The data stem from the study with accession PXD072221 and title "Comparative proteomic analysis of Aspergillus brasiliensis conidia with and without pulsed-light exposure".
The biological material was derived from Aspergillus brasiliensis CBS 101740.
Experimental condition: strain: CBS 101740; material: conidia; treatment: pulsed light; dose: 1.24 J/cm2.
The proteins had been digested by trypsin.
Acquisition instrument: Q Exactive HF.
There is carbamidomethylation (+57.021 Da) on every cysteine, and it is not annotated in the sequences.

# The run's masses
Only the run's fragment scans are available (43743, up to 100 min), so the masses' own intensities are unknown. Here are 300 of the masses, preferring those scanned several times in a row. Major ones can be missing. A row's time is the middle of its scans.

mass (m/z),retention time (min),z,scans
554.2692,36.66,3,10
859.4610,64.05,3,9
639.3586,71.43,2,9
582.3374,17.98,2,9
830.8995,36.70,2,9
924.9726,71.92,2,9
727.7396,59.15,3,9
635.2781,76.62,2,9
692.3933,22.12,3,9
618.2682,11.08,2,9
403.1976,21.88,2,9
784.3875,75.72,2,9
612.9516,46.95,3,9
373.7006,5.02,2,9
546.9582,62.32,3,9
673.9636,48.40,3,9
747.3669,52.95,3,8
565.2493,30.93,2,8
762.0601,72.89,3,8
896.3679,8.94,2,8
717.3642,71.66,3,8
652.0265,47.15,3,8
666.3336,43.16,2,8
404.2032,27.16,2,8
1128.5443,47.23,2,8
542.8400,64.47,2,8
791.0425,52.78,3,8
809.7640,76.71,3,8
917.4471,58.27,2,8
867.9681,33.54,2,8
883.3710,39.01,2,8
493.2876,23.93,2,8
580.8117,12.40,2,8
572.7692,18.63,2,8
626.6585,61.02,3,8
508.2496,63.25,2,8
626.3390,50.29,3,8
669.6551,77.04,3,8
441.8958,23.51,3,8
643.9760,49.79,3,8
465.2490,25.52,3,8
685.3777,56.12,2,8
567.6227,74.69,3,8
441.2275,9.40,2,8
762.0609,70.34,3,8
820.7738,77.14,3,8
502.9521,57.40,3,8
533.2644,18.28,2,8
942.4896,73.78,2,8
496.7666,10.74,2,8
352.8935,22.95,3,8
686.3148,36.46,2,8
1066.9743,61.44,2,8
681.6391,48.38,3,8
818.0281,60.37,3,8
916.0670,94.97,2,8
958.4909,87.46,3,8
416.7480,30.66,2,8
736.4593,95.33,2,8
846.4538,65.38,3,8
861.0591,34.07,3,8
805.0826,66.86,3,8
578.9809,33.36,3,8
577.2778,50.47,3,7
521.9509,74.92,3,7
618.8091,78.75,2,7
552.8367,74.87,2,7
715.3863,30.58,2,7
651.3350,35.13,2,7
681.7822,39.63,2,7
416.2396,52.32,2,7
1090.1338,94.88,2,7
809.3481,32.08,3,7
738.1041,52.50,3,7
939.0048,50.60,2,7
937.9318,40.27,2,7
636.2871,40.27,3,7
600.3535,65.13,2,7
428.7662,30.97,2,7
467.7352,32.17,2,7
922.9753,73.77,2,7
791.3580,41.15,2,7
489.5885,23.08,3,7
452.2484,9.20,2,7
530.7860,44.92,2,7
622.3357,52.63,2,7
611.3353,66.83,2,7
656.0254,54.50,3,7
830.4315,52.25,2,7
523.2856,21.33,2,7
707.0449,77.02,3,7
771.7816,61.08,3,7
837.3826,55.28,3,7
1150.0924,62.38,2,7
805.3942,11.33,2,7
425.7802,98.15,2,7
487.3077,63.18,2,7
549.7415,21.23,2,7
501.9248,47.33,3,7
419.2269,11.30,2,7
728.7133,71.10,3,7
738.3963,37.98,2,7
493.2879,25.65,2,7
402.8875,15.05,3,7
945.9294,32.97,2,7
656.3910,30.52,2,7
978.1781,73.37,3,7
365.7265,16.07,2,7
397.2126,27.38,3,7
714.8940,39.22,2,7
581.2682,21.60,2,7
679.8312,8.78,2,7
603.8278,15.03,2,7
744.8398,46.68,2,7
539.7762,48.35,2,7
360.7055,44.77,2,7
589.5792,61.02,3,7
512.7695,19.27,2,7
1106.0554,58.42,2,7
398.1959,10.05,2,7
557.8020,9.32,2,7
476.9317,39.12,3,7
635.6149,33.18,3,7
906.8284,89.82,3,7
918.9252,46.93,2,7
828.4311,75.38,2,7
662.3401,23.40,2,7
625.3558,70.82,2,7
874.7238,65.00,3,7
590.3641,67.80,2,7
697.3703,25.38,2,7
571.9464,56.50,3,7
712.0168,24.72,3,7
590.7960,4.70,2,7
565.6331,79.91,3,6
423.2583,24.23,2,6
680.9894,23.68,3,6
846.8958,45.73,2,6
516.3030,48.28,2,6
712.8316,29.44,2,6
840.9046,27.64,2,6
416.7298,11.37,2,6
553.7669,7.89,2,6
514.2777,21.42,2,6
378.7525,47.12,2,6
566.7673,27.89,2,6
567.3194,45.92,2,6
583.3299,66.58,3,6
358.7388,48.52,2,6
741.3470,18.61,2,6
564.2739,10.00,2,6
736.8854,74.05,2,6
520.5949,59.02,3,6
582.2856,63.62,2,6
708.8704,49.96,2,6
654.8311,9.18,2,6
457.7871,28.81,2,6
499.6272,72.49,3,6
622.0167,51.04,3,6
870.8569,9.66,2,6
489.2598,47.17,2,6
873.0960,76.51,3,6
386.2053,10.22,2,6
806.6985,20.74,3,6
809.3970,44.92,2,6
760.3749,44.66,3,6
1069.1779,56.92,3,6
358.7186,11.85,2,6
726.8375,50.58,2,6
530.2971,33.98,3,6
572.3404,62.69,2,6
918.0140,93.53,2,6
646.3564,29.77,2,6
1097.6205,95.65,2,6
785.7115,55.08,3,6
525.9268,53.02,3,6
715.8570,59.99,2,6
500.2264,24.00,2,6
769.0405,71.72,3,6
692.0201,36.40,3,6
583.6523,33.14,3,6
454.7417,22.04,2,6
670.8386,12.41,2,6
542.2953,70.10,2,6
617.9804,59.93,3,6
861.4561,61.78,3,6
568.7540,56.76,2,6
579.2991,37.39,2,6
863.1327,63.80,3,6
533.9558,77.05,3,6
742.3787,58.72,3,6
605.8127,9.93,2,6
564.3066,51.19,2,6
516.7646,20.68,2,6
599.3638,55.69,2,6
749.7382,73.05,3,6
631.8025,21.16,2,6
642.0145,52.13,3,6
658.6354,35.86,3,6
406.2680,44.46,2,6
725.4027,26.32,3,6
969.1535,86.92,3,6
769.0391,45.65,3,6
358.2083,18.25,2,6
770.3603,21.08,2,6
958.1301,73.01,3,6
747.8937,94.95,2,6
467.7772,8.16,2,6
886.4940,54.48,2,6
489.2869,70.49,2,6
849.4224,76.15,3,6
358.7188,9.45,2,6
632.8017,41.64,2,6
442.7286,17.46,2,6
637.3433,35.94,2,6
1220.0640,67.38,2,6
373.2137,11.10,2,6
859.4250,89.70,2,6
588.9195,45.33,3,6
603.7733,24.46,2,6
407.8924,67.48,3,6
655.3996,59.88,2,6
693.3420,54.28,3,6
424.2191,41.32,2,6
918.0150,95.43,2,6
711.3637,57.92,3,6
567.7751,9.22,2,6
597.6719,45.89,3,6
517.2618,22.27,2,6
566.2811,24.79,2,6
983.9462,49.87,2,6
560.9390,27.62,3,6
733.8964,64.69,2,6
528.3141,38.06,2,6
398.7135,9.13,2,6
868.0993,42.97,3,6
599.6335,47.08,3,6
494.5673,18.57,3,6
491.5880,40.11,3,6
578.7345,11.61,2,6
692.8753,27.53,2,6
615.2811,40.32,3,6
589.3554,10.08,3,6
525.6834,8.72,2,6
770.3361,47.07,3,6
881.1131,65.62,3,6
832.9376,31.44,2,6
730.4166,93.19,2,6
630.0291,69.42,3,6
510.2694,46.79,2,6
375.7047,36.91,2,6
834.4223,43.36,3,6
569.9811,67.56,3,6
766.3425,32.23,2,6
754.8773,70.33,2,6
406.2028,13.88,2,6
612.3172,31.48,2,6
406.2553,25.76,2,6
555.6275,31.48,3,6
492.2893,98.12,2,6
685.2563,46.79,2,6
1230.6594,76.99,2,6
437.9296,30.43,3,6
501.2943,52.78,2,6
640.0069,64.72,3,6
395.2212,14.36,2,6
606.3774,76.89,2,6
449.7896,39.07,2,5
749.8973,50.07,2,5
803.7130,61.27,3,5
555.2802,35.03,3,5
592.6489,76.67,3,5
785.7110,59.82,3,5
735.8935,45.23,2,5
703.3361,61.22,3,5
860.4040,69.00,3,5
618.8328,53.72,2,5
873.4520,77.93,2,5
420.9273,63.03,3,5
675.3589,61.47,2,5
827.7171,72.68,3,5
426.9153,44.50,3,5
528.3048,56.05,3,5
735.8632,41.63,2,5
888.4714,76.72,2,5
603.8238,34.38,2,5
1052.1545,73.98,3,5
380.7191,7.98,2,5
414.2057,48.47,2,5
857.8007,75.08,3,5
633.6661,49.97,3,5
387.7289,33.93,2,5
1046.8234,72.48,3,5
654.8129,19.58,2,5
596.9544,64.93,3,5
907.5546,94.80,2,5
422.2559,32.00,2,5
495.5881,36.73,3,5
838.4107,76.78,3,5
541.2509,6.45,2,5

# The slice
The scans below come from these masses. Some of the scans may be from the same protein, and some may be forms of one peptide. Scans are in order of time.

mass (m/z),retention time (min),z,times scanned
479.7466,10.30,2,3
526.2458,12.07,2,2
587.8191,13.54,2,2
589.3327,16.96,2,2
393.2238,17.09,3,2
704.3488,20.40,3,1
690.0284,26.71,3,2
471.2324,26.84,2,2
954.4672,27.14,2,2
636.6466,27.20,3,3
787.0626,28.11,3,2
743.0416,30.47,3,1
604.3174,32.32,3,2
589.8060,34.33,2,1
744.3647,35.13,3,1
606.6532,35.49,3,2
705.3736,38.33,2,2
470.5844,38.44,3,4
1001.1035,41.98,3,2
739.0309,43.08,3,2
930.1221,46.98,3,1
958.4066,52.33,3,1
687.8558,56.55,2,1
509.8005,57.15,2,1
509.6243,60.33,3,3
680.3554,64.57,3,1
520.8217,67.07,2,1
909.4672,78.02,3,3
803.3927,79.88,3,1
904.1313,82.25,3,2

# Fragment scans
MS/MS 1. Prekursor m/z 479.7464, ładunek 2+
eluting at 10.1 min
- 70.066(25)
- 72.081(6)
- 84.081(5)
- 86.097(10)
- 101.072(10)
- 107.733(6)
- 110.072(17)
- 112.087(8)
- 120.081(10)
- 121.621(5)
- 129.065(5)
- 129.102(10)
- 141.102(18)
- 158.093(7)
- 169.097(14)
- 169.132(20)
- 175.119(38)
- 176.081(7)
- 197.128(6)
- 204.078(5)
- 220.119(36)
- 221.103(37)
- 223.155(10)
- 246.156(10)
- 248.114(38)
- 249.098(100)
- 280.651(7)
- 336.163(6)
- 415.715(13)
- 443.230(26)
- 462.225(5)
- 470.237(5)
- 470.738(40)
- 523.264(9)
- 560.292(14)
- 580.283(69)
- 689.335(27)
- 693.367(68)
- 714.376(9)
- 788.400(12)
Possible peptides:
#1 QHIGNFSR | near certain, 99%
From: Aconitate hydratase, mitochondrial (ASPBRDRAFT_40905, A0A1L9UNG2)
Fragment matches:
y1	175.119
y4	523.264
y5	580.283
y6	693.367
y7(2+)	415.715
y1-NH3	158.093
b2-H2O	248.114
b2-NH3	249.098
a1	101.072
parent-H2O(2+)	470.738
imm(L/I)	86.097
imm(H)	110.072
imm(R-NH3)	112.087
imm(F)	120.081

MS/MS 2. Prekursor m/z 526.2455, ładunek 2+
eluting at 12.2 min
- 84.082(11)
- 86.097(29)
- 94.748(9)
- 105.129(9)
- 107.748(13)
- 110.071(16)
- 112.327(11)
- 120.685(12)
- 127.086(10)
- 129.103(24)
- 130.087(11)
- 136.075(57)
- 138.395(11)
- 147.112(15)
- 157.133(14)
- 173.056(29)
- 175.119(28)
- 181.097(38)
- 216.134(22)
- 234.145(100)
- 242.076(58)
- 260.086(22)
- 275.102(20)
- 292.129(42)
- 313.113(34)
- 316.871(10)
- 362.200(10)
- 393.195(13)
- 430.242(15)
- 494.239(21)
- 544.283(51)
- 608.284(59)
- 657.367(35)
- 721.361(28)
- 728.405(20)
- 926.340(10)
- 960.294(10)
Possible peptides:
#1 DGSALNTM[Oxidation]AR | near certain, 99%
From: Aconitate hydratase, mitochondrial (ASPBRDRAFT_40905, A0A1L9UNG2)
Fragment matches:
y1	175.119
y3	393.195
y4	494.239
y5	608.284
y6	721.361
b2	173.056
b3	260.086
y4-CH4SO	430.242
y5-CH4SO	544.283
y6-CH4SO	657.367
y7-CH4SO	728.405
b3-H2O	242.076
b4-H2O	313.113
imm(L/I)	86.097

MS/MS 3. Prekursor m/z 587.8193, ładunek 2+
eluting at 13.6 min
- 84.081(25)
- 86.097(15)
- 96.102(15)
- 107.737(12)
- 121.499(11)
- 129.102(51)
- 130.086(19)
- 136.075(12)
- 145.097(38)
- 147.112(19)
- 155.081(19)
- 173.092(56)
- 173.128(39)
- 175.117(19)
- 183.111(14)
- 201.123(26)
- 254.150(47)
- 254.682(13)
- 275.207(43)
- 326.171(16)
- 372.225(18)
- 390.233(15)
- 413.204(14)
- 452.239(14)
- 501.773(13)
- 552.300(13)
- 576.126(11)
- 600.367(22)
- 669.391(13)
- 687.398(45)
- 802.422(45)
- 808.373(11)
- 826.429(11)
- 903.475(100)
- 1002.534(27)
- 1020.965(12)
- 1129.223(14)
Possible peptides:
#1 ATVTDSPLDKK | near certain, 99%
From: Aconitate hydratase, mitochondrial (ASPBRDRAFT_40905, A0A1L9UNG2)
Fragment matches:
y1	147.112
y2	275.207
y3	390.233
y5	600.367
y6	687.398
y7	802.422
y8	903.475
y8(2+)	452.239
y9	1002.534
y9(2+)	501.773
y10(2+)	552.300
b2	173.092
y1-H2O	129.102
y1-NH3	130.086
y3-H2O	372.225
y6-H2O	669.391
b2-H2O	155.081
b3-H2O	254.150
a2	145.097
int TV-CO	173.128
int TV-H2O	183.111
int TV	201.123
int PLD	326.171
int DSPL	413.204
imm(K-NH3)	84.081
imm(L/I)	86.097

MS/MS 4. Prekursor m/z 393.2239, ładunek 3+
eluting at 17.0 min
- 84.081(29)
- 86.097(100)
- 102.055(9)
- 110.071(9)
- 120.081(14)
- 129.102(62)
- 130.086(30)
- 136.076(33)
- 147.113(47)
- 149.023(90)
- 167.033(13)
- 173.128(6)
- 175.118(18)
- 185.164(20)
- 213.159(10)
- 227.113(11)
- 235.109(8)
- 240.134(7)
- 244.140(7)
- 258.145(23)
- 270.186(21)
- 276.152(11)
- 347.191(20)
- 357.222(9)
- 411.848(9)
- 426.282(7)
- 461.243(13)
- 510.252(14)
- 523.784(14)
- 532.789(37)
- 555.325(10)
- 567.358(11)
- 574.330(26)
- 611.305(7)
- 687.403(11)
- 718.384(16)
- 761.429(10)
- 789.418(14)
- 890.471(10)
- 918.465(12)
Possible peptides:
#1 LSRPLTYAEK | near certain, 99%
From: Aconitate hydratase, mitochondrial (ASPBRDRAFT_40905, A0A1L9UNG2)
Fragment matches:
y1	147.113
y2	276.152
y3	347.191
y4	510.252
y5	611.305
y9(2+)	532.789
b3	357.222
b5	567.358
y1-H2O	129.102
y1-NH3	130.086
y2-H2O	258.145
y9-H2O(2+)	523.784
a2	173.128
int YA	235.109
int SR	244.140
imm(K-NH3)	84.081
imm(L/I)	86.097
imm(E)	102.055
imm(Y)	136.076

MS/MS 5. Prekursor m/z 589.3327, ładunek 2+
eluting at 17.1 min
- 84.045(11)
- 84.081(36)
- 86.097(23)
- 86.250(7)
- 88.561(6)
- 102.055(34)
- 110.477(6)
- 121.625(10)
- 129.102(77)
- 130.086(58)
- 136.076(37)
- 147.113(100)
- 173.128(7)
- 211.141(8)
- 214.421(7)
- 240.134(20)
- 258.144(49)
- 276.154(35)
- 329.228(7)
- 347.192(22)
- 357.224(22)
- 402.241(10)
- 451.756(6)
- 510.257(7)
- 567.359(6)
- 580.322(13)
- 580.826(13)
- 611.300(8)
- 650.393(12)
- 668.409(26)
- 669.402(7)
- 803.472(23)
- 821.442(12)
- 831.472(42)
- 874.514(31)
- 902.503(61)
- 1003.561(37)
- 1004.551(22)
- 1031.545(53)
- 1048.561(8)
Same neutral mass as scan 4, in a different charge state and at about the same time. Recurring here: scan 4's b3, b5, y1, y2, y3, y4 and y5.
Possible peptides:
#1 LSRPLTYAEK | near certain, 99%
From: Aconitate hydratase, mitochondrial (ASPBRDRAFT_40905, A0A1L9UNG2)
Fragment matches:
y1	147.113
y2	276.154
y3	347.192
y4	510.257
y5	611.300
y7	821.442
b3	357.224
b5	567.359
b6	668.409
b7	831.472
b8	902.503
b8(2+)	451.756
b9	1031.545
y1-H2O	129.102
y1-NH3	130.086
y2-H2O	258.144
b6-H2O	650.393
a2	173.128
a3	329.228
a7	803.472
a8	874.514
a9	1003.561
parent-H2O(2+)	580.322
parent-NH3(2+)	580.826
int PL	211.141
imm(E-H2O)	84.045
imm(K-NH3)	84.081
imm(L/I)	86.097
imm(E)	102.055
imm(Y)	136.076

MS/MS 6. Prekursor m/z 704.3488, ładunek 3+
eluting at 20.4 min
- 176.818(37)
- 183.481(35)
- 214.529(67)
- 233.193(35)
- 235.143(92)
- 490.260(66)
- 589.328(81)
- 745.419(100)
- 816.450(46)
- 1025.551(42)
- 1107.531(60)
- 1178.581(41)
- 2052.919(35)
Possible peptides:
#1 VYQDKSTQDETAGVVGSAQK | toss-up, 60%
#2 something else | toss-up, 40%
From: Uncharacterized protein (ASPBRDRAFT_141046, A0A1L9V0J0), if the peptide is right
Fragment matches:
y5	490.260
y6	589.328
y8	745.419
y9	816.450
a2	235.143

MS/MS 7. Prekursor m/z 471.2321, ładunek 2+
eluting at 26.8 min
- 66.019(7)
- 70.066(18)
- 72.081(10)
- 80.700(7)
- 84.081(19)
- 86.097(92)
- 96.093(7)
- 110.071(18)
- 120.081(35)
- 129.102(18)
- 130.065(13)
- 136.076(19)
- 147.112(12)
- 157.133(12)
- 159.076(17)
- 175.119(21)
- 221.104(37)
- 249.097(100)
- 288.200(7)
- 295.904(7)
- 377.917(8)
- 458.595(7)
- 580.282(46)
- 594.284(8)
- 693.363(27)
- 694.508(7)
Relative to scan 1, the neutral mass is about 17.03 Da lighter. Shared peaks include that scan's y1, y5 and y6.
Possible peptides:
#1 [Gln->pyro-Glu]-QHIGNFSR | very likely, 85%
#2 something else | long shot, 15%
From: Aconitate hydratase, mitochondrial (ASPBRDRAFT_40905, A0A1L9UNG2)
Fragment matches:
y1	175.119
y5	580.282
y6	693.363
b2	249.097
a2	221.104
imm(L/I)	86.097
imm(H)	110.071
imm(F)	120.081

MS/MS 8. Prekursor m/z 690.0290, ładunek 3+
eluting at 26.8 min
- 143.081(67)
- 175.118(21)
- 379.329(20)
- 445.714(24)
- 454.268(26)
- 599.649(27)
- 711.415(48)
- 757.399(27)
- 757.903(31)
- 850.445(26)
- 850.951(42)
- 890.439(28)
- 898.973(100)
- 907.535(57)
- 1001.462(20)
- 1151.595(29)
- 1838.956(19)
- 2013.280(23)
Possible peptides:
#1 AAEPSVSFKEDPVGHIKEK | very likely, 90%
From: Calnexin (ASPBRDRAFT_27695, A0A1L9USY7)
Fragment matches:
y6	711.415
y8	907.535
y8(2+)	454.268
y10	1151.595
y13(2+)	757.399
y15(2+)	850.445
y16(2+)	898.973
y16(3+)	599.649
b2	143.081
y13(2+) iso1	757.903
y15(2+) iso1	850.951

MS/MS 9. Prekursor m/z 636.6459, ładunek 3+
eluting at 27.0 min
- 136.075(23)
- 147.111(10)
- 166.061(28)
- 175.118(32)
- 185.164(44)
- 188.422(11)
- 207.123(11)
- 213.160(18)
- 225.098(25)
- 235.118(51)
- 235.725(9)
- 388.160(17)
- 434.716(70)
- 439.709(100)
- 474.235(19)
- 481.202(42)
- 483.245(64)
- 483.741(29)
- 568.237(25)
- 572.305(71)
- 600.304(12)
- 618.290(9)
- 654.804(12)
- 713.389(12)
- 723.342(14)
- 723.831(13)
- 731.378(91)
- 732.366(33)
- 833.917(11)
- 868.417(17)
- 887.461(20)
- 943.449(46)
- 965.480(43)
Possible peptides:
#1 VLYSHLDDPHGQEIER | near certain, 99%
From: Aconitate hydratase, mitochondrial (ASPBRDRAFT_40905, A0A1L9UNG2)
Fragment matches:
y1	175.118
y6	731.378
y7	868.417
y7(2+)	434.716
y8	965.480
y8(2+)	483.245
y11(2+)	654.804
y12(2+)	723.342
b2	213.160
b5	600.304
b6	713.389
b8	943.449
y8-H2O(2+)	474.235
a2	185.164
int PH-CO	207.123
int SH	225.098
int PH	235.118
int YSH	388.160
int HLDD	481.202
imm(Y)	136.075

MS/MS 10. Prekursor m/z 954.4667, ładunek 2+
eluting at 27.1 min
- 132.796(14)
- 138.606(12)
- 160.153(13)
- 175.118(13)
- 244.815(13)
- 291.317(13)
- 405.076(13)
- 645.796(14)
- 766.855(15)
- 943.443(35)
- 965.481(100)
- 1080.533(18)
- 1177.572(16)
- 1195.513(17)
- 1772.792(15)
Same neutral mass as scan 9, at another charge and at about the same time. Recurring here: that scan's b8, y1 and y8.
Possible peptides:
#1 VLYSHLDDPHGQEIER | very likely, 90%
From: Aconitate hydratase, mitochondrial (ASPBRDRAFT_40905, A0A1L9UNG2)
Fragment matches:
y1	175.118
y8	965.481
y10	1195.513
y13(2+)	766.855
b8	943.443
b10	1177.572
y11-H2O(2+)	645.796

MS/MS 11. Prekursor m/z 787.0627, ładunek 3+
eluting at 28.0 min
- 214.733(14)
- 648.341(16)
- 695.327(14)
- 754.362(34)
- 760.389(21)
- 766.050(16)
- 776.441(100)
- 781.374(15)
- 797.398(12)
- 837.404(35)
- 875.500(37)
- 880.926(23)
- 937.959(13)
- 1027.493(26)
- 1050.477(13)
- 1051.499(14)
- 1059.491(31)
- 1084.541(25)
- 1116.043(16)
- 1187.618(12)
Possible peptides:
#1 KLEDLSPSTHNM[Oxidation]DVPNVYRK | very likely, 90%
From: Eukaryotic translation initiation factor 5A (ASPBRDRAFT_40413, A0A1L9UUD4)
Fragment matches:
y6	776.441
y7	875.500
y14(2+)	837.404
y15(2+)	880.926
y18(2+)	1059.491
y19(2+)	1116.043
y10-CH4SO	1187.618
y18-CH4SO(2+)	1027.493
y18-H2O(2+)	1050.477
parent-NH3(3+)	781.374

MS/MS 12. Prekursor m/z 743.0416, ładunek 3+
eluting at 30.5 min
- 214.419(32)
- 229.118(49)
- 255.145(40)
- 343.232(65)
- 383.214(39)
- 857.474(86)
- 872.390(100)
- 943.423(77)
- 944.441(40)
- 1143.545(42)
Possible peptides:
#1 TKENTAVIPESLASTDADHAR isolated at M+1 | very likely, 90%
From: Uncharacterized protein (ASPBRDRAFT_141046, A0A1L9V0J0)
Fragment matches:
y3	383.214
y8	872.390
y9	943.423
y11	1143.545
b8	857.474

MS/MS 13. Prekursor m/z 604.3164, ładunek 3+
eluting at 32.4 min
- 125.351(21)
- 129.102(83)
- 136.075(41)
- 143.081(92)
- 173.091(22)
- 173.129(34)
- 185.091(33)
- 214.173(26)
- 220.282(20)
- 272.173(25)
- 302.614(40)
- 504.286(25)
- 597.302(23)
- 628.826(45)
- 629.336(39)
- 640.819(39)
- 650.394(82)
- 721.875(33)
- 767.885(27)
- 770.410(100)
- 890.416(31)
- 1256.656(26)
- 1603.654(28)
Compared with scan 8, this peptide measures about 257.14 Da lighter. Recurring here: that scan's b2. Shifted by that mass, divided by the ion's charge: scan 8's y8 to 650.394 (y6 here), y13(2+) to 628.826 (y11(2+) here), y15(2+) to 721.875 (y13(2+) here), y16(2+) to 770.410 (y14(2+) here).
Possible peptides:
#1 AAEPSVSFKEDPVGHIK | very likely, 90%
From: Calnexin (ASPBRDRAFT_27695, A0A1L9USY7)
Fragment matches:
y6	650.394
y11	1256.656
y11(2+)	628.826
y13(2+)	721.875
y14(2+)	770.410
b2	143.081
y1-H2O	129.102
int PS	185.091
int PVGHI	504.286

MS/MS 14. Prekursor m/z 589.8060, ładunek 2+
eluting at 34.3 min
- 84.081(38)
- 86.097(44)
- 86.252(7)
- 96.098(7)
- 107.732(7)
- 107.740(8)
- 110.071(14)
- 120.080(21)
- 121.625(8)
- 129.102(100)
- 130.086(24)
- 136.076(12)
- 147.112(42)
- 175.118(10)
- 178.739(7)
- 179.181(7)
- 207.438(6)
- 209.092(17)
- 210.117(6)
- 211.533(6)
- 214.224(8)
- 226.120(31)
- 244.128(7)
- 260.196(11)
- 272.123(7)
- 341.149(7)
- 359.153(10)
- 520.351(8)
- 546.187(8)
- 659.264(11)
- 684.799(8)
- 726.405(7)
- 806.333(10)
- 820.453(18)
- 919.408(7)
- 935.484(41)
Possible peptides:
#1 DKDGNEFLLK | near certain, 99%
From: Aconitate hydratase, mitochondrial (ASPBRDRAFT_40905, A0A1L9UNG2)
Fragment matches:
y1	147.112
y2	260.196
y4	520.351
y7	820.453
y8	935.484
b2	244.128
b3	359.153
b6	659.264
b7	806.333
b8	919.408
y1-H2O	129.102
y1-NH3	130.086
b2-H2O	226.120
b3-H2O	341.149
imm(K-NH3)	84.081
imm(L/I)	86.097
imm(F)	120.080

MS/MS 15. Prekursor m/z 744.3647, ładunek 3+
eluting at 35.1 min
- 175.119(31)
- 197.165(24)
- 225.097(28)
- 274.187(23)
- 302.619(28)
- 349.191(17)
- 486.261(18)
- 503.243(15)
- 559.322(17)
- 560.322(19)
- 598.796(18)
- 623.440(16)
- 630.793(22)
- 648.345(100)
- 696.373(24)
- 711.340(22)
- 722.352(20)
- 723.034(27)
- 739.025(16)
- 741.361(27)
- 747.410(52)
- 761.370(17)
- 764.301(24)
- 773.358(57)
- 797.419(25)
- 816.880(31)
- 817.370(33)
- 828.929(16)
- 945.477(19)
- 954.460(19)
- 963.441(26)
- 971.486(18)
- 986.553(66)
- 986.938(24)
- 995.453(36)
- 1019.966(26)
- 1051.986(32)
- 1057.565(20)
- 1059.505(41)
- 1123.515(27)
Relative to scan 11, the neutral mass is about 128.09 Da lighter. Moved by the same mass, divided by the ion's charge: that scan's y6 to 648.345 (y5 here), y7 to 747.410 (y6 here), y14(2+) to 773.358 (y13(2+) here), y15(2+) to 816.880 (y14(2+) here), y18(2+) to 995.453 (y17(2+) here).
Possible peptides:
#1 KLEDLSPSTHNM[Oxidation]DVPNVYR | near certain, 99%
From: Eukaryotic translation initiation factor 5A (ASPBRDRAFT_40413, A0A1L9UUD4)
Fragment matches:
y1	175.119
y5	648.345
y6	747.410
y9	1123.515
y10(2+)	630.793
y13(2+)	773.358
y14(2+)	816.880
y17(2+)	995.453
y18(2+)	1051.986
b4	486.261
b9	971.486
y8-CH4SO	945.477
y10-CH4SO(2+)	598.796
y13-CH4SO(2+)	741.361
y17-NH3(2+)	986.938
b9-NH3	954.460
b18-H2O(2+)	1019.966
parent-CH4SO(3+)	723.034
Another precursor seems to contribute: HSM[Oxidation]TSFGPYNEYTHGVEVR, 3+, precursor 743.00. Ions: b2 225.097, y2 274.187, y5 559.322, y6 696.373, b7 764.301, y7 797.419

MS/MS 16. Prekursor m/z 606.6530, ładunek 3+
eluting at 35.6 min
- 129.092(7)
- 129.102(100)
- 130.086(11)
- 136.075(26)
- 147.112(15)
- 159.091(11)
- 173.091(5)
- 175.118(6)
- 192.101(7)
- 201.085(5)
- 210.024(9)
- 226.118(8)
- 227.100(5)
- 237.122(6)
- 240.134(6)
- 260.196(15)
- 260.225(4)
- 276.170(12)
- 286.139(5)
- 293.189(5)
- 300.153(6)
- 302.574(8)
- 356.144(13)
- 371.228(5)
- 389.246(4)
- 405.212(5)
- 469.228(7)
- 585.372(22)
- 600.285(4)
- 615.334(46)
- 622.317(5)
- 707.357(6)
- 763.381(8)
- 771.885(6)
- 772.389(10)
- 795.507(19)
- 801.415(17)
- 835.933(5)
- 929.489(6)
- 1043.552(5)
Possible peptides:
#1 FKEAVEANKWPEELK | near certain, 99%
From: Aconitate hydratase, mitochondrial (ASPBRDRAFT_40905, A0A1L9UNG2)
Fragment matches:
y1	147.112
y2	260.196
y5	615.334
y6	801.415
y8	1043.552
y10(2+)	622.317
y13(2+)	771.885
y14(2+)	835.933
b2	276.170
b3	405.212
y1-H2O	129.102
y1-NH3	130.086
y3-H2O	371.228
y13-NH3(2+)	763.381
int EAV	300.153
int PEE	356.144
int PEEL	469.228
imm(W)	159.091
y13(2+) iso1	772.389

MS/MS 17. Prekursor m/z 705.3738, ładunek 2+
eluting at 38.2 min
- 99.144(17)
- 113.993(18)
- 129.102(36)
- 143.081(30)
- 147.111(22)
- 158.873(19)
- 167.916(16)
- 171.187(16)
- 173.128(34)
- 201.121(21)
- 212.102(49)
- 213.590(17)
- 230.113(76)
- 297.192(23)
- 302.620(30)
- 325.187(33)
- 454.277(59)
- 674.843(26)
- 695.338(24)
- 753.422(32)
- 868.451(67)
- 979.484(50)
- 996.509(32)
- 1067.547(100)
Possible peptides:
#1 AASIAQDALDHGLK | near certain, 99%
From: Aconitate hydratase, mitochondrial (ASPBRDRAFT_40905, A0A1L9UNG2)
Fragment matches:
y1	147.111
y4	454.277
y7	753.422
y8	868.451
y9	996.509
y10	1067.547
b2	143.081
b3	230.113
y1-H2O	129.102
y9-NH3	979.484
b3-H2O	212.102
b4-H2O	325.187
int SI-CO	173.128
int SI	201.121

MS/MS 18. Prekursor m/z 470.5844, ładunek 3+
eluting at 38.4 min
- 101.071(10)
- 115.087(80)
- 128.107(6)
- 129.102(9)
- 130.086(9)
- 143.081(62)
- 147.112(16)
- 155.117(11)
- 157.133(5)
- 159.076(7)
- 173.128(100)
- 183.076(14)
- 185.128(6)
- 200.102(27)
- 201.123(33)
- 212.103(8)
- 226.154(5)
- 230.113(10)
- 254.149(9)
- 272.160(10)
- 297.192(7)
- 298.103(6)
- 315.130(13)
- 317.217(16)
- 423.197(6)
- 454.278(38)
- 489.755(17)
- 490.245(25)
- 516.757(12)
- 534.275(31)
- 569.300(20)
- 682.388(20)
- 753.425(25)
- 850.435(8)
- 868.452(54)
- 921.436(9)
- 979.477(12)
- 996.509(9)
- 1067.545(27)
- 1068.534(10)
The same neutral mass as scan 17, in a different charge state and at about the same time. The peaks in common include scan 17's b2, b3, y1, y4, y7, y8, y9 and y10.
Possible peptides:
#1 AASIAQDALDHGLK | near certain, 99%
From: Aconitate hydratase, mitochondrial (ASPBRDRAFT_40905, A0A1L9UNG2)
Fragment matches:
y1	147.112
y3	317.217
y4	454.278
y5	569.300
y6	682.388
y7	753.425
y8	868.452
y9	996.509
y10	1067.545
y10(2+)	534.275
b2	143.081
b3	230.113
y1-H2O	129.102
y1-NH3	130.086
y8-H2O	850.435
y9-NH3	979.477
y9-H2O(2+)	489.755
y9-NH3(2+)	490.245
b3-H2O	212.103
a2	115.087
int IA-CO	157.133
int AS	159.076
int SI-CO	173.128
int IA	185.128
int AQ	200.102
int SI	201.123
int ASI-H2O	254.149
int ASI	272.160
int AQD	315.130
int LDHG	423.197
imm(Q)	101.071

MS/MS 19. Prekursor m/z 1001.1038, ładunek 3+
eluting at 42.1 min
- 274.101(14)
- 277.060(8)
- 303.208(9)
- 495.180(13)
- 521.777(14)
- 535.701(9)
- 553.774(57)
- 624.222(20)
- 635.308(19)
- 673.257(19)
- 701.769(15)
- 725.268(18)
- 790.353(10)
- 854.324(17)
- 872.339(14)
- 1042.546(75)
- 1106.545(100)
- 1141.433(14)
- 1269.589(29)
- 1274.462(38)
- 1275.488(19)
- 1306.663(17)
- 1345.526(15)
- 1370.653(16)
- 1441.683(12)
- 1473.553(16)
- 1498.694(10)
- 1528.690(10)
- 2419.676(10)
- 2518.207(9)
Possible peptides:
#1 [Acetyl]-ADEHETFESADAGASATYPM[Oxidation]QCSALRK | near certain, 99%
From: Eukaryotic translation initiation factor 5A (ASPBRDRAFT_40413, A0A1L9UUD4)
Fragment matches:
y2	303.208
y9	1106.545
y9(2+)	553.774
y10	1269.589
y10(2+)	635.308
y11	1370.653
y12	1441.683
y13	1528.690
b4	495.180
b5	624.222
b6	725.268
b7	872.339
b11	1274.462
b12	1345.526
b12(2+)	673.257
b13(2+)	701.769
b14	1473.553
y9-CH4SO	1042.546
y9-CH4SO(2+)	521.777
b7-H2O	854.324
b9-H2O(2+)	535.701
b10-H2O	1141.433
int SAD	274.101

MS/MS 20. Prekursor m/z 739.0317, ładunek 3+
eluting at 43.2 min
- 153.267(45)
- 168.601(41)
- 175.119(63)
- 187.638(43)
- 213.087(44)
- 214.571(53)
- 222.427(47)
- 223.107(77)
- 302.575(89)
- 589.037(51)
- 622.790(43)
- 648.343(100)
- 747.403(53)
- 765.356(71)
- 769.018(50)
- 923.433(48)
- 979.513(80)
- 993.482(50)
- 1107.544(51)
Against scan 15, this peptide measures about 16.00 Da lighter. Recurring here: scan 15's y1, y5 and y6. Shifted by that mass, divided by the ion's charge: that scan's y10(2+) to 622.790, y13(2+) to 765.356.
Possible peptides:
#1 KLEDLSPSTHNMDVPNVYR | very likely, 90%
From: Eukaryotic translation initiation factor 5A (ASPBRDRAFT_40413, A0A1L9UUD4)
Fragment matches:
y1	175.119
y5	648.343
y6	747.403
y8	993.482
y9	1107.544
y10(2+)	622.790
y13(2+)	765.356

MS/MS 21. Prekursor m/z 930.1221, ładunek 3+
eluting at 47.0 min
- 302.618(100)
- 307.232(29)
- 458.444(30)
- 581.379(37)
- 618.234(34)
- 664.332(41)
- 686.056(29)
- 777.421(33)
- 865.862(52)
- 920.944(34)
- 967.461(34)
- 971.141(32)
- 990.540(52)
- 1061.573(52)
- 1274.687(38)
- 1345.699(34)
Possible peptides:
#1 SM[Oxidation]QKENEYGSTAVAGGVAGGVIGQQGFK isolated at M+2 | toss-up, 60%
#2 something else | toss-up, 40%
From: Uncharacterized protein (ASPBRDRAFT_141046, A0A1L9V0J0), if the peptide is right
Fragment matches:
y6	664.332
y7	777.421
y10	990.540
y11	1061.573
y14	1274.687
y15	1345.699

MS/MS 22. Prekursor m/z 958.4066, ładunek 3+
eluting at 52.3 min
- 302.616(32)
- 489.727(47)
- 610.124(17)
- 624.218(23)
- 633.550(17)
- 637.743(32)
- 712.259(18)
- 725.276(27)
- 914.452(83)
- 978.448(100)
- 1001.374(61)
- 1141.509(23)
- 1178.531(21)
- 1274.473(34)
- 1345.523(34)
Compared with scan 19, the neutral mass is about 128.09 Da lighter. The peaks in common include scan 19's b5, b6, b11 and b12. Moved by the same mass, divided by the ion's charge: scan 19's y9 to 978.448 (y8 here), y9(2+) to 489.727 (y8(2+) here), y10 to 1141.509 (y9 here).
Possible peptides:
#1 [Acetyl]-ADEHETFESADAGASATYPM[Oxidation]QCSALR | very likely, 90%
From: Eukaryotic translation initiation factor 5A (ASPBRDRAFT_40413, A0A1L9UUD4)
Fragment matches:
y8	978.448
y8(2+)	489.727
y9	1141.509
b5	624.218
b6	725.276
b8	1001.374
b11	1274.473
b11(2+)	637.743
b12	1345.523
y8-CH4SO	914.452

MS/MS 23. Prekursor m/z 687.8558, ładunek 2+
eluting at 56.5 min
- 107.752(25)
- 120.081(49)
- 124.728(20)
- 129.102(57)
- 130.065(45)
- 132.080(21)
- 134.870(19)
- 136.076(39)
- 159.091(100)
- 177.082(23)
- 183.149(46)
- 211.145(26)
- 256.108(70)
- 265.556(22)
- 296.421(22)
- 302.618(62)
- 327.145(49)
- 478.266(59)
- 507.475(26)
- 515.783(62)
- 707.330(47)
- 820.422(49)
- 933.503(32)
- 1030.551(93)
Possible peptides:
#1 WSAPLIDNPAYK | very likely, 90%
From: Calnexin (ASPBRDRAFT_27695, A0A1L9USY7)
Fragment matches:
y4	478.266
y6	707.330
y7	820.422
y8	933.503
y9	1030.551
y9(2+)	515.783
y1-H2O	129.102
b2-H2O	256.108
b3-H2O	327.145
int PL-CO	183.149
int PL	211.145
imm(Y)	136.076
imm(W)	159.091

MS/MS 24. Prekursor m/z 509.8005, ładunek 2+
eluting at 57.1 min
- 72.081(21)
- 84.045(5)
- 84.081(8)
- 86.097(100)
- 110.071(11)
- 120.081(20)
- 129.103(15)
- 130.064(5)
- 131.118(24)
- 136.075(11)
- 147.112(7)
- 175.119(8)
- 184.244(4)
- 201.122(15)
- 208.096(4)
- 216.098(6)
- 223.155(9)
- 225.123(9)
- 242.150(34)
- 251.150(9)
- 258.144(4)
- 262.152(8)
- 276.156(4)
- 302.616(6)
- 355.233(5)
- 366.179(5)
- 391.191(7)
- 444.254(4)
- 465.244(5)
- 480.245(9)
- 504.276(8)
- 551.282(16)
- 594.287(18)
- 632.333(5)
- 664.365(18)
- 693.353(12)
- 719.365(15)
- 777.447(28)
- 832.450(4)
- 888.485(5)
Possible peptides:
#1 LQILAGFEK | near certain, 99%
From: Aconitate hydratase, mitochondrial (ASPBRDRAFT_40905, A0A1L9UNG2)
Fragment matches:
y1	147.112
y2	276.156
y4	480.245
y5	551.282
y6	664.365
y7	777.447
b2	242.150
b3	355.233
y1-H2O	129.103
y2-H2O	258.144
y8-NH3	888.485
y8-H2O(2+)	444.254
b2-NH3	225.123
imm(E-H2O)	84.045
imm(K-NH3)	84.081
imm(L/I)	86.097
imm(F)	120.081

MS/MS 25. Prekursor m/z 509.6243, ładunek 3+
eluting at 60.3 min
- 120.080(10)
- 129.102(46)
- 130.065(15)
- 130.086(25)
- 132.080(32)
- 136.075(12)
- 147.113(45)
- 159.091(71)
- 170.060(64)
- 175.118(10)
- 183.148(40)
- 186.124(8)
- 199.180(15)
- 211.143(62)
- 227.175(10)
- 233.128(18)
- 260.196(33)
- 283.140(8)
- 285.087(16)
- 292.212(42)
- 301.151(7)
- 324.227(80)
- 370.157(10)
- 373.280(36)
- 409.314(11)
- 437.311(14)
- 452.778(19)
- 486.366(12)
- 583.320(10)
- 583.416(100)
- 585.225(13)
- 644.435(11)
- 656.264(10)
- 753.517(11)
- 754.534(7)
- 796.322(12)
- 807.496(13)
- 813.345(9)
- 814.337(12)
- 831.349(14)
Possible peptides:
#1 WDGKDATGIPILIK | near certain, 99%
From: Aconitate hydratase, mitochondrial (ASPBRDRAFT_40905, A0A1L9UNG2)
Fragment matches:
y1	147.113
y2	260.196
y3	373.280
y4	486.366
y5	583.416
y5(2+)	292.212
y7	753.517
y1-H2O	129.102
y1-NH3	130.086
b5-NH3	585.225
b6-NH3	656.264
b8-H2O	813.345
b8-NH3	814.337
int IP-CO	183.148
int GK	186.124
int IL-CO	199.180
int IP	211.143
int IL	227.175
int DGK	301.151
int IPI	324.227
int IPIL	437.311
imm(W)	159.091

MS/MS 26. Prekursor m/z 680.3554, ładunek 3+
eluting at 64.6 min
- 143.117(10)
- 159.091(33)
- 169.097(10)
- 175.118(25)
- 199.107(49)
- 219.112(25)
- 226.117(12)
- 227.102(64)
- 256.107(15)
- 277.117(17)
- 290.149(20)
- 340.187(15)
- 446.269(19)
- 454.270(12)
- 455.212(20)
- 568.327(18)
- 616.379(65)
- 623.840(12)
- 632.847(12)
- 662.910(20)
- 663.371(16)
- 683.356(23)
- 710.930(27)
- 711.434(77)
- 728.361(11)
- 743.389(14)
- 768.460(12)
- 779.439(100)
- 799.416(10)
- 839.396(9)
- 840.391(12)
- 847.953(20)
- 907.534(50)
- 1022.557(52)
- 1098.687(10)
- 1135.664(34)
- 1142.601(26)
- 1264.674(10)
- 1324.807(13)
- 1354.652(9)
Possible peptides:
#1 WSAPLIDNPAYKGPWAPR | very likely, 90%
From: Calnexin (ASPBRDRAFT_27695, A0A1L9USY7)
Fragment matches:
y1	175.118
y6	683.356
y10	1142.601
y14(2+)	799.416
y15(2+)	847.953
y12-NH3	1354.652
b2-H2O	256.107
b15-NH3(2+)	840.391
imm(W)	159.091

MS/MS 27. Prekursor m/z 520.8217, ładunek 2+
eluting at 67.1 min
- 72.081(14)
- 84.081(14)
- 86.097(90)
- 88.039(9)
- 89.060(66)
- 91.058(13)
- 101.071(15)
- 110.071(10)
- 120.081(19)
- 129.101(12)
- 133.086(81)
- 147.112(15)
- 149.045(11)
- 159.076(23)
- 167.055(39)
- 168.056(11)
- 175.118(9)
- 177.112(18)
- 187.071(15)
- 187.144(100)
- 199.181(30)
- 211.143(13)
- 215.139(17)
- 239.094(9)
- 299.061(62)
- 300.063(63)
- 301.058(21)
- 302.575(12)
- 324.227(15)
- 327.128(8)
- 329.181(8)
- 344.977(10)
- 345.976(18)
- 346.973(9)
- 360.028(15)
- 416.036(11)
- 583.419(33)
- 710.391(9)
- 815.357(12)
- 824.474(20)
Possible peptides:
#1 DATGIPILIK | very likely, 90%
From: Aconitate hydratase, mitochondrial (ASPBRDRAFT_40905, A0A1L9UNG2)
Fragment matches:
y1	147.112
y5	583.419
b2	187.071
y1-H2O	129.101
b4-H2O	327.128
a1	88.039
a2	159.076
imm(K-NH3)	84.081
imm(L/I)	86.097

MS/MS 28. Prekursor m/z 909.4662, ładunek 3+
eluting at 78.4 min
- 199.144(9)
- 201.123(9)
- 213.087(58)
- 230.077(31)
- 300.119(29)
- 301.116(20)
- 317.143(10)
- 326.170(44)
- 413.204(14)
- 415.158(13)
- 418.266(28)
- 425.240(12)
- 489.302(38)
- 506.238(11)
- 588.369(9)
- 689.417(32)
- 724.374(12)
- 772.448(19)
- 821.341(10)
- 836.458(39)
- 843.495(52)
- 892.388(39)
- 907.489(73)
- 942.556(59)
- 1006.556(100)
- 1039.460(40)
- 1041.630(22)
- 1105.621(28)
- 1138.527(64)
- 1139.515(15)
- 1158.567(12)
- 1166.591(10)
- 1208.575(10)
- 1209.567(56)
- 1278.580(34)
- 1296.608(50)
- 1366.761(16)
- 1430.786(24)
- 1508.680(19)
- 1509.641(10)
Possible peptides:
#1 NDANPATHAFVASPDLVVAM[Oxidation]TVAGTLK | near certain, 99%
From: Aconitate hydratase, mitochondrial (ASPBRDRAFT_40905, A0A1L9UNG2)
Fragment matches:
y4	418.266
y5	489.302
y6	588.369
y7	689.417
y8	836.458
y9	907.489
y10	1006.556
y11	1105.621
y14	1430.786
b2	230.077
b3	301.116
b4	415.158
b8	821.341
b9	892.388
b10	1039.460
b11	1138.527
b12	1209.567
b13	1296.608
b15	1508.680
y4-NH3(2+)	201.123
y9-CH4SO	843.495
y10-CH4SO	942.556
y11-CH4SO	1041.630
b13-H2O	1278.580
int VV	199.144
int PD	213.087
int SPD	300.119
int PDL	326.170
int SPDL	413.204
int PDLV	425.240

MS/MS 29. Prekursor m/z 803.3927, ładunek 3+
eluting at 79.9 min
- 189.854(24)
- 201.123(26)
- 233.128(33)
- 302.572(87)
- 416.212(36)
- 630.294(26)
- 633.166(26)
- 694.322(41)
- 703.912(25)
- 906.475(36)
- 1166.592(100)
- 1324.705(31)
Possible peptides:
#1 QLHLDEFSNASPYVIMFGPDK | toss-up, 60%
#2 something else | toss-up, 40%
From: Calnexin (ASPBRDRAFT_27695, A0A1L9USY7), if the peptide is right
Fragment matches:
y4	416.212
y6	694.322
y8	906.475
y10	1166.592

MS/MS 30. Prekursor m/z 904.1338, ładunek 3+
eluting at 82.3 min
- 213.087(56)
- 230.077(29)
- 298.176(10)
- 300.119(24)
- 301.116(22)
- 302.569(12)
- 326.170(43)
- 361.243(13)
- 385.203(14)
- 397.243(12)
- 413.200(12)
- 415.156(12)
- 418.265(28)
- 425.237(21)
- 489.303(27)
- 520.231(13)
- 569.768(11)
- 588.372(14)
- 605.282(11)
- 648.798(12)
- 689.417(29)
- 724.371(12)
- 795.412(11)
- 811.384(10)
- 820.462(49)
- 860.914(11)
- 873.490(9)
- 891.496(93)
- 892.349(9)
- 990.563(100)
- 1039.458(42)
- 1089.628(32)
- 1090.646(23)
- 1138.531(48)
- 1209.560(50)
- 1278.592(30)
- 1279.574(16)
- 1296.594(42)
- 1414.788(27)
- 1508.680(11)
Relative to scan 28, the neutral mass is about 16.00 Da lighter. The peaks in common include that scan's b11, b12, b13, b15, y4, y5, y6 and y7. Shifted by that mass: that scan's y8 to 820.462, y9 to 891.496, y10 to 990.563, y11 to 1089.628, y14 to 1414.788.
Possible peptides:
#1 NDANPATHAFVASPDLVVAMTVAGTLK | near certain, 99%
From: Aconitate hydratase, mitochondrial (ASPBRDRAFT_40905, A0A1L9UNG2)
Fragment matches:
y3	361.243
y4	418.265
y5	489.303
y6	588.372
y7	689.417
y8	820.462
y9	891.496
y10	990.563
y11	1089.628
y14	1414.788
b2	230.077
b3	301.116
b4	415.156
b10	1039.458
b10(2+)	520.231
b11	1138.531
b11(2+)	569.768
b12	1209.560
b12(2+)	605.282
b13	1296.594
b13(2+)	648.798
b15	1508.680
b16(2+)	811.384
b17(2+)	860.914
y9-H2O	873.490
b13-H2O	1278.592
b13-NH3	1279.574
int PD	213.087
int SPD	300.119
int PDL	326.170
int SPDL	413.200
int PDLV	425.237

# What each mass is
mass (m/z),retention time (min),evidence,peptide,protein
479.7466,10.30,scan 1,QHIGNFSR,"Aconitate hydratase, mitochondrial (A0A1L9UNG2)"
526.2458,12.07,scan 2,DGSALNTM[Oxidation]AR,"Aconitate hydratase, mitochondrial (A0A1L9UNG2)"
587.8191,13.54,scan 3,ATVTDSPLDKK,"Aconitate hydratase, mitochondrial (A0A1L9UNG2)"
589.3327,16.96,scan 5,LSRPLTYAEK,"Aconitate hydratase, mitochondrial (A0A1L9UNG2)"
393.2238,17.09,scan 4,LSRPLTYAEK,"Aconitate hydratase, mitochondrial (A0A1L9UNG2)"
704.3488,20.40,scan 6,VYQDKSTQDETAGVVGSAQK (uncertain),"Uncharacterized protein (A0A1L9V0J0), if the peptide is right"
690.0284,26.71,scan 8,AAEPSVSFKEDPVGHIKEK,Calnexin (A0A1L9USY7)
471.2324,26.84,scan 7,[Gln->pyro-Glu]-QHIGNFSR,"Aconitate hydratase, mitochondrial (A0A1L9UNG2)"
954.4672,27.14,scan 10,VLYSHLDDPHGQEIER,"Aconitate hydratase, mitochondrial (A0A1L9UNG2)"
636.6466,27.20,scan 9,VLYSHLDDPHGQEIER,"Aconitate hydratase, mitochondrial (A0A1L9UNG2)"
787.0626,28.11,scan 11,KLEDLSPSTHNM[Oxidation]DVPNVYRK,Eukaryotic translation initiation factor 5A (A0A1L9UUD4)
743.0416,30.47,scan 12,TKENTAVIPESLASTDADHAR isolated at M+1,Uncharacterized protein (A0A1L9V0J0)
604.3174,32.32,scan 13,AAEPSVSFKEDPVGHIK,Calnexin (A0A1L9USY7)
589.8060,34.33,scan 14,DKDGNEFLLK,"Aconitate hydratase, mitochondrial (A0A1L9UNG2)"
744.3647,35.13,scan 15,KLEDLSPSTHNM[Oxidation]DVPNVYR,Eukaryotic translation initiation factor 5A (A0A1L9UUD4)
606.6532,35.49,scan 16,FKEAVEANKWPEELK,"Aconitate hydratase, mitochondrial (A0A1L9UNG2)"
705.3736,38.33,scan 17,AASIAQDALDHGLK,"Aconitate hydratase, mitochondrial (A0A1L9UNG2)"
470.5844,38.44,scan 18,AASIAQDALDHGLK,"Aconitate hydratase, mitochondrial (A0A1L9UNG2)"
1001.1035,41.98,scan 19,[Acetyl]-ADEHETFESADAGASATYPM[Oxidation]QCSALRK,Eukaryotic translation initiation factor 5A (A0A1L9UUD4)
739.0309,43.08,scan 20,KLEDLSPSTHNMDVPNVYR,Eukaryotic translation initiation factor 5A (A0A1L9UUD4)
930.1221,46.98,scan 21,SM[Oxidation]QKENEYGSTAVAGGVAGGVIGQQGFK isolated at M+2 (uncertain),"Uncharacterized protein (A0A1L9V0J0), if the peptide is right"
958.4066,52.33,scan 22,[Acetyl]-ADEHETFESADAGASATYPM[Oxidation]QCSALR,Eukaryotic translation initiation factor 5A (A0A1L9UUD4)
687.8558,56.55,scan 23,WSAPLIDNPAYK,Calnexin (A0A1L9USY7)
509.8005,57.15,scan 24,LQILAGFEK,"Aconitate hydratase, mitochondrial (A0A1L9UNG2)"
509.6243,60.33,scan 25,WDGKDATGIPILIK,"Aconitate hydratase, mitochondrial (A0A1L9UNG2)"
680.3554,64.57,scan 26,WSAPLIDNPAYKGPWAPR,Calnexin (A0A1L9USY7)
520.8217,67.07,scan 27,DATGIPILIK,"Aconitate hydratase, mitochondrial (A0A1L9UNG2)"
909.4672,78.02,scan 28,NDANPATHAFVASPDLVVAM[Oxidation]TVAGTLK,"Aconitate hydratase, mitochondrial (A0A1L9UNG2)"
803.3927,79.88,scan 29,QLHLDEFSNASPYVIMFGPDK (uncertain),"Calnexin (A0A1L9USY7), if the peptide is right"
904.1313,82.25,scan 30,NDANPATHAFVASPDLVVAMTVAGTLK,"Aconitate hydratase, mitochondrial (A0A1L9UNG2)"

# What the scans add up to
- Scans 1, 2, 3, 4, 5, 7, 9, 10, 14, 16, 17, 18, 24, 25, 27, 28 and 30: 12 peptides of Aconitate hydratase, mitochondrial (ASPBRDRAFT_40905, A0A1L9UNG2). These scans cover residues 2-12, 40-65, 294-301, 345-359, 377-390, 461-487, 497-506, 546-568 and 748-757 of its 760 residues.
- Scans 8, 13, 23 and 26: 4 peptides of Calnexin (ASPBRDRAFT_27695, A0A1L9USY7). These scans cover residues 362-379 and 456-474 of its 564 residues. Scan 29 may belong here too.
- Scans 11, 15, 19, 20 and 22: 4 peptides of Eukaryotic translation initiation factor 5A (ASPBRDRAFT_40413, A0A1L9UUD4). These scans cover residues 2-28 and 69-88 of its 159 residues.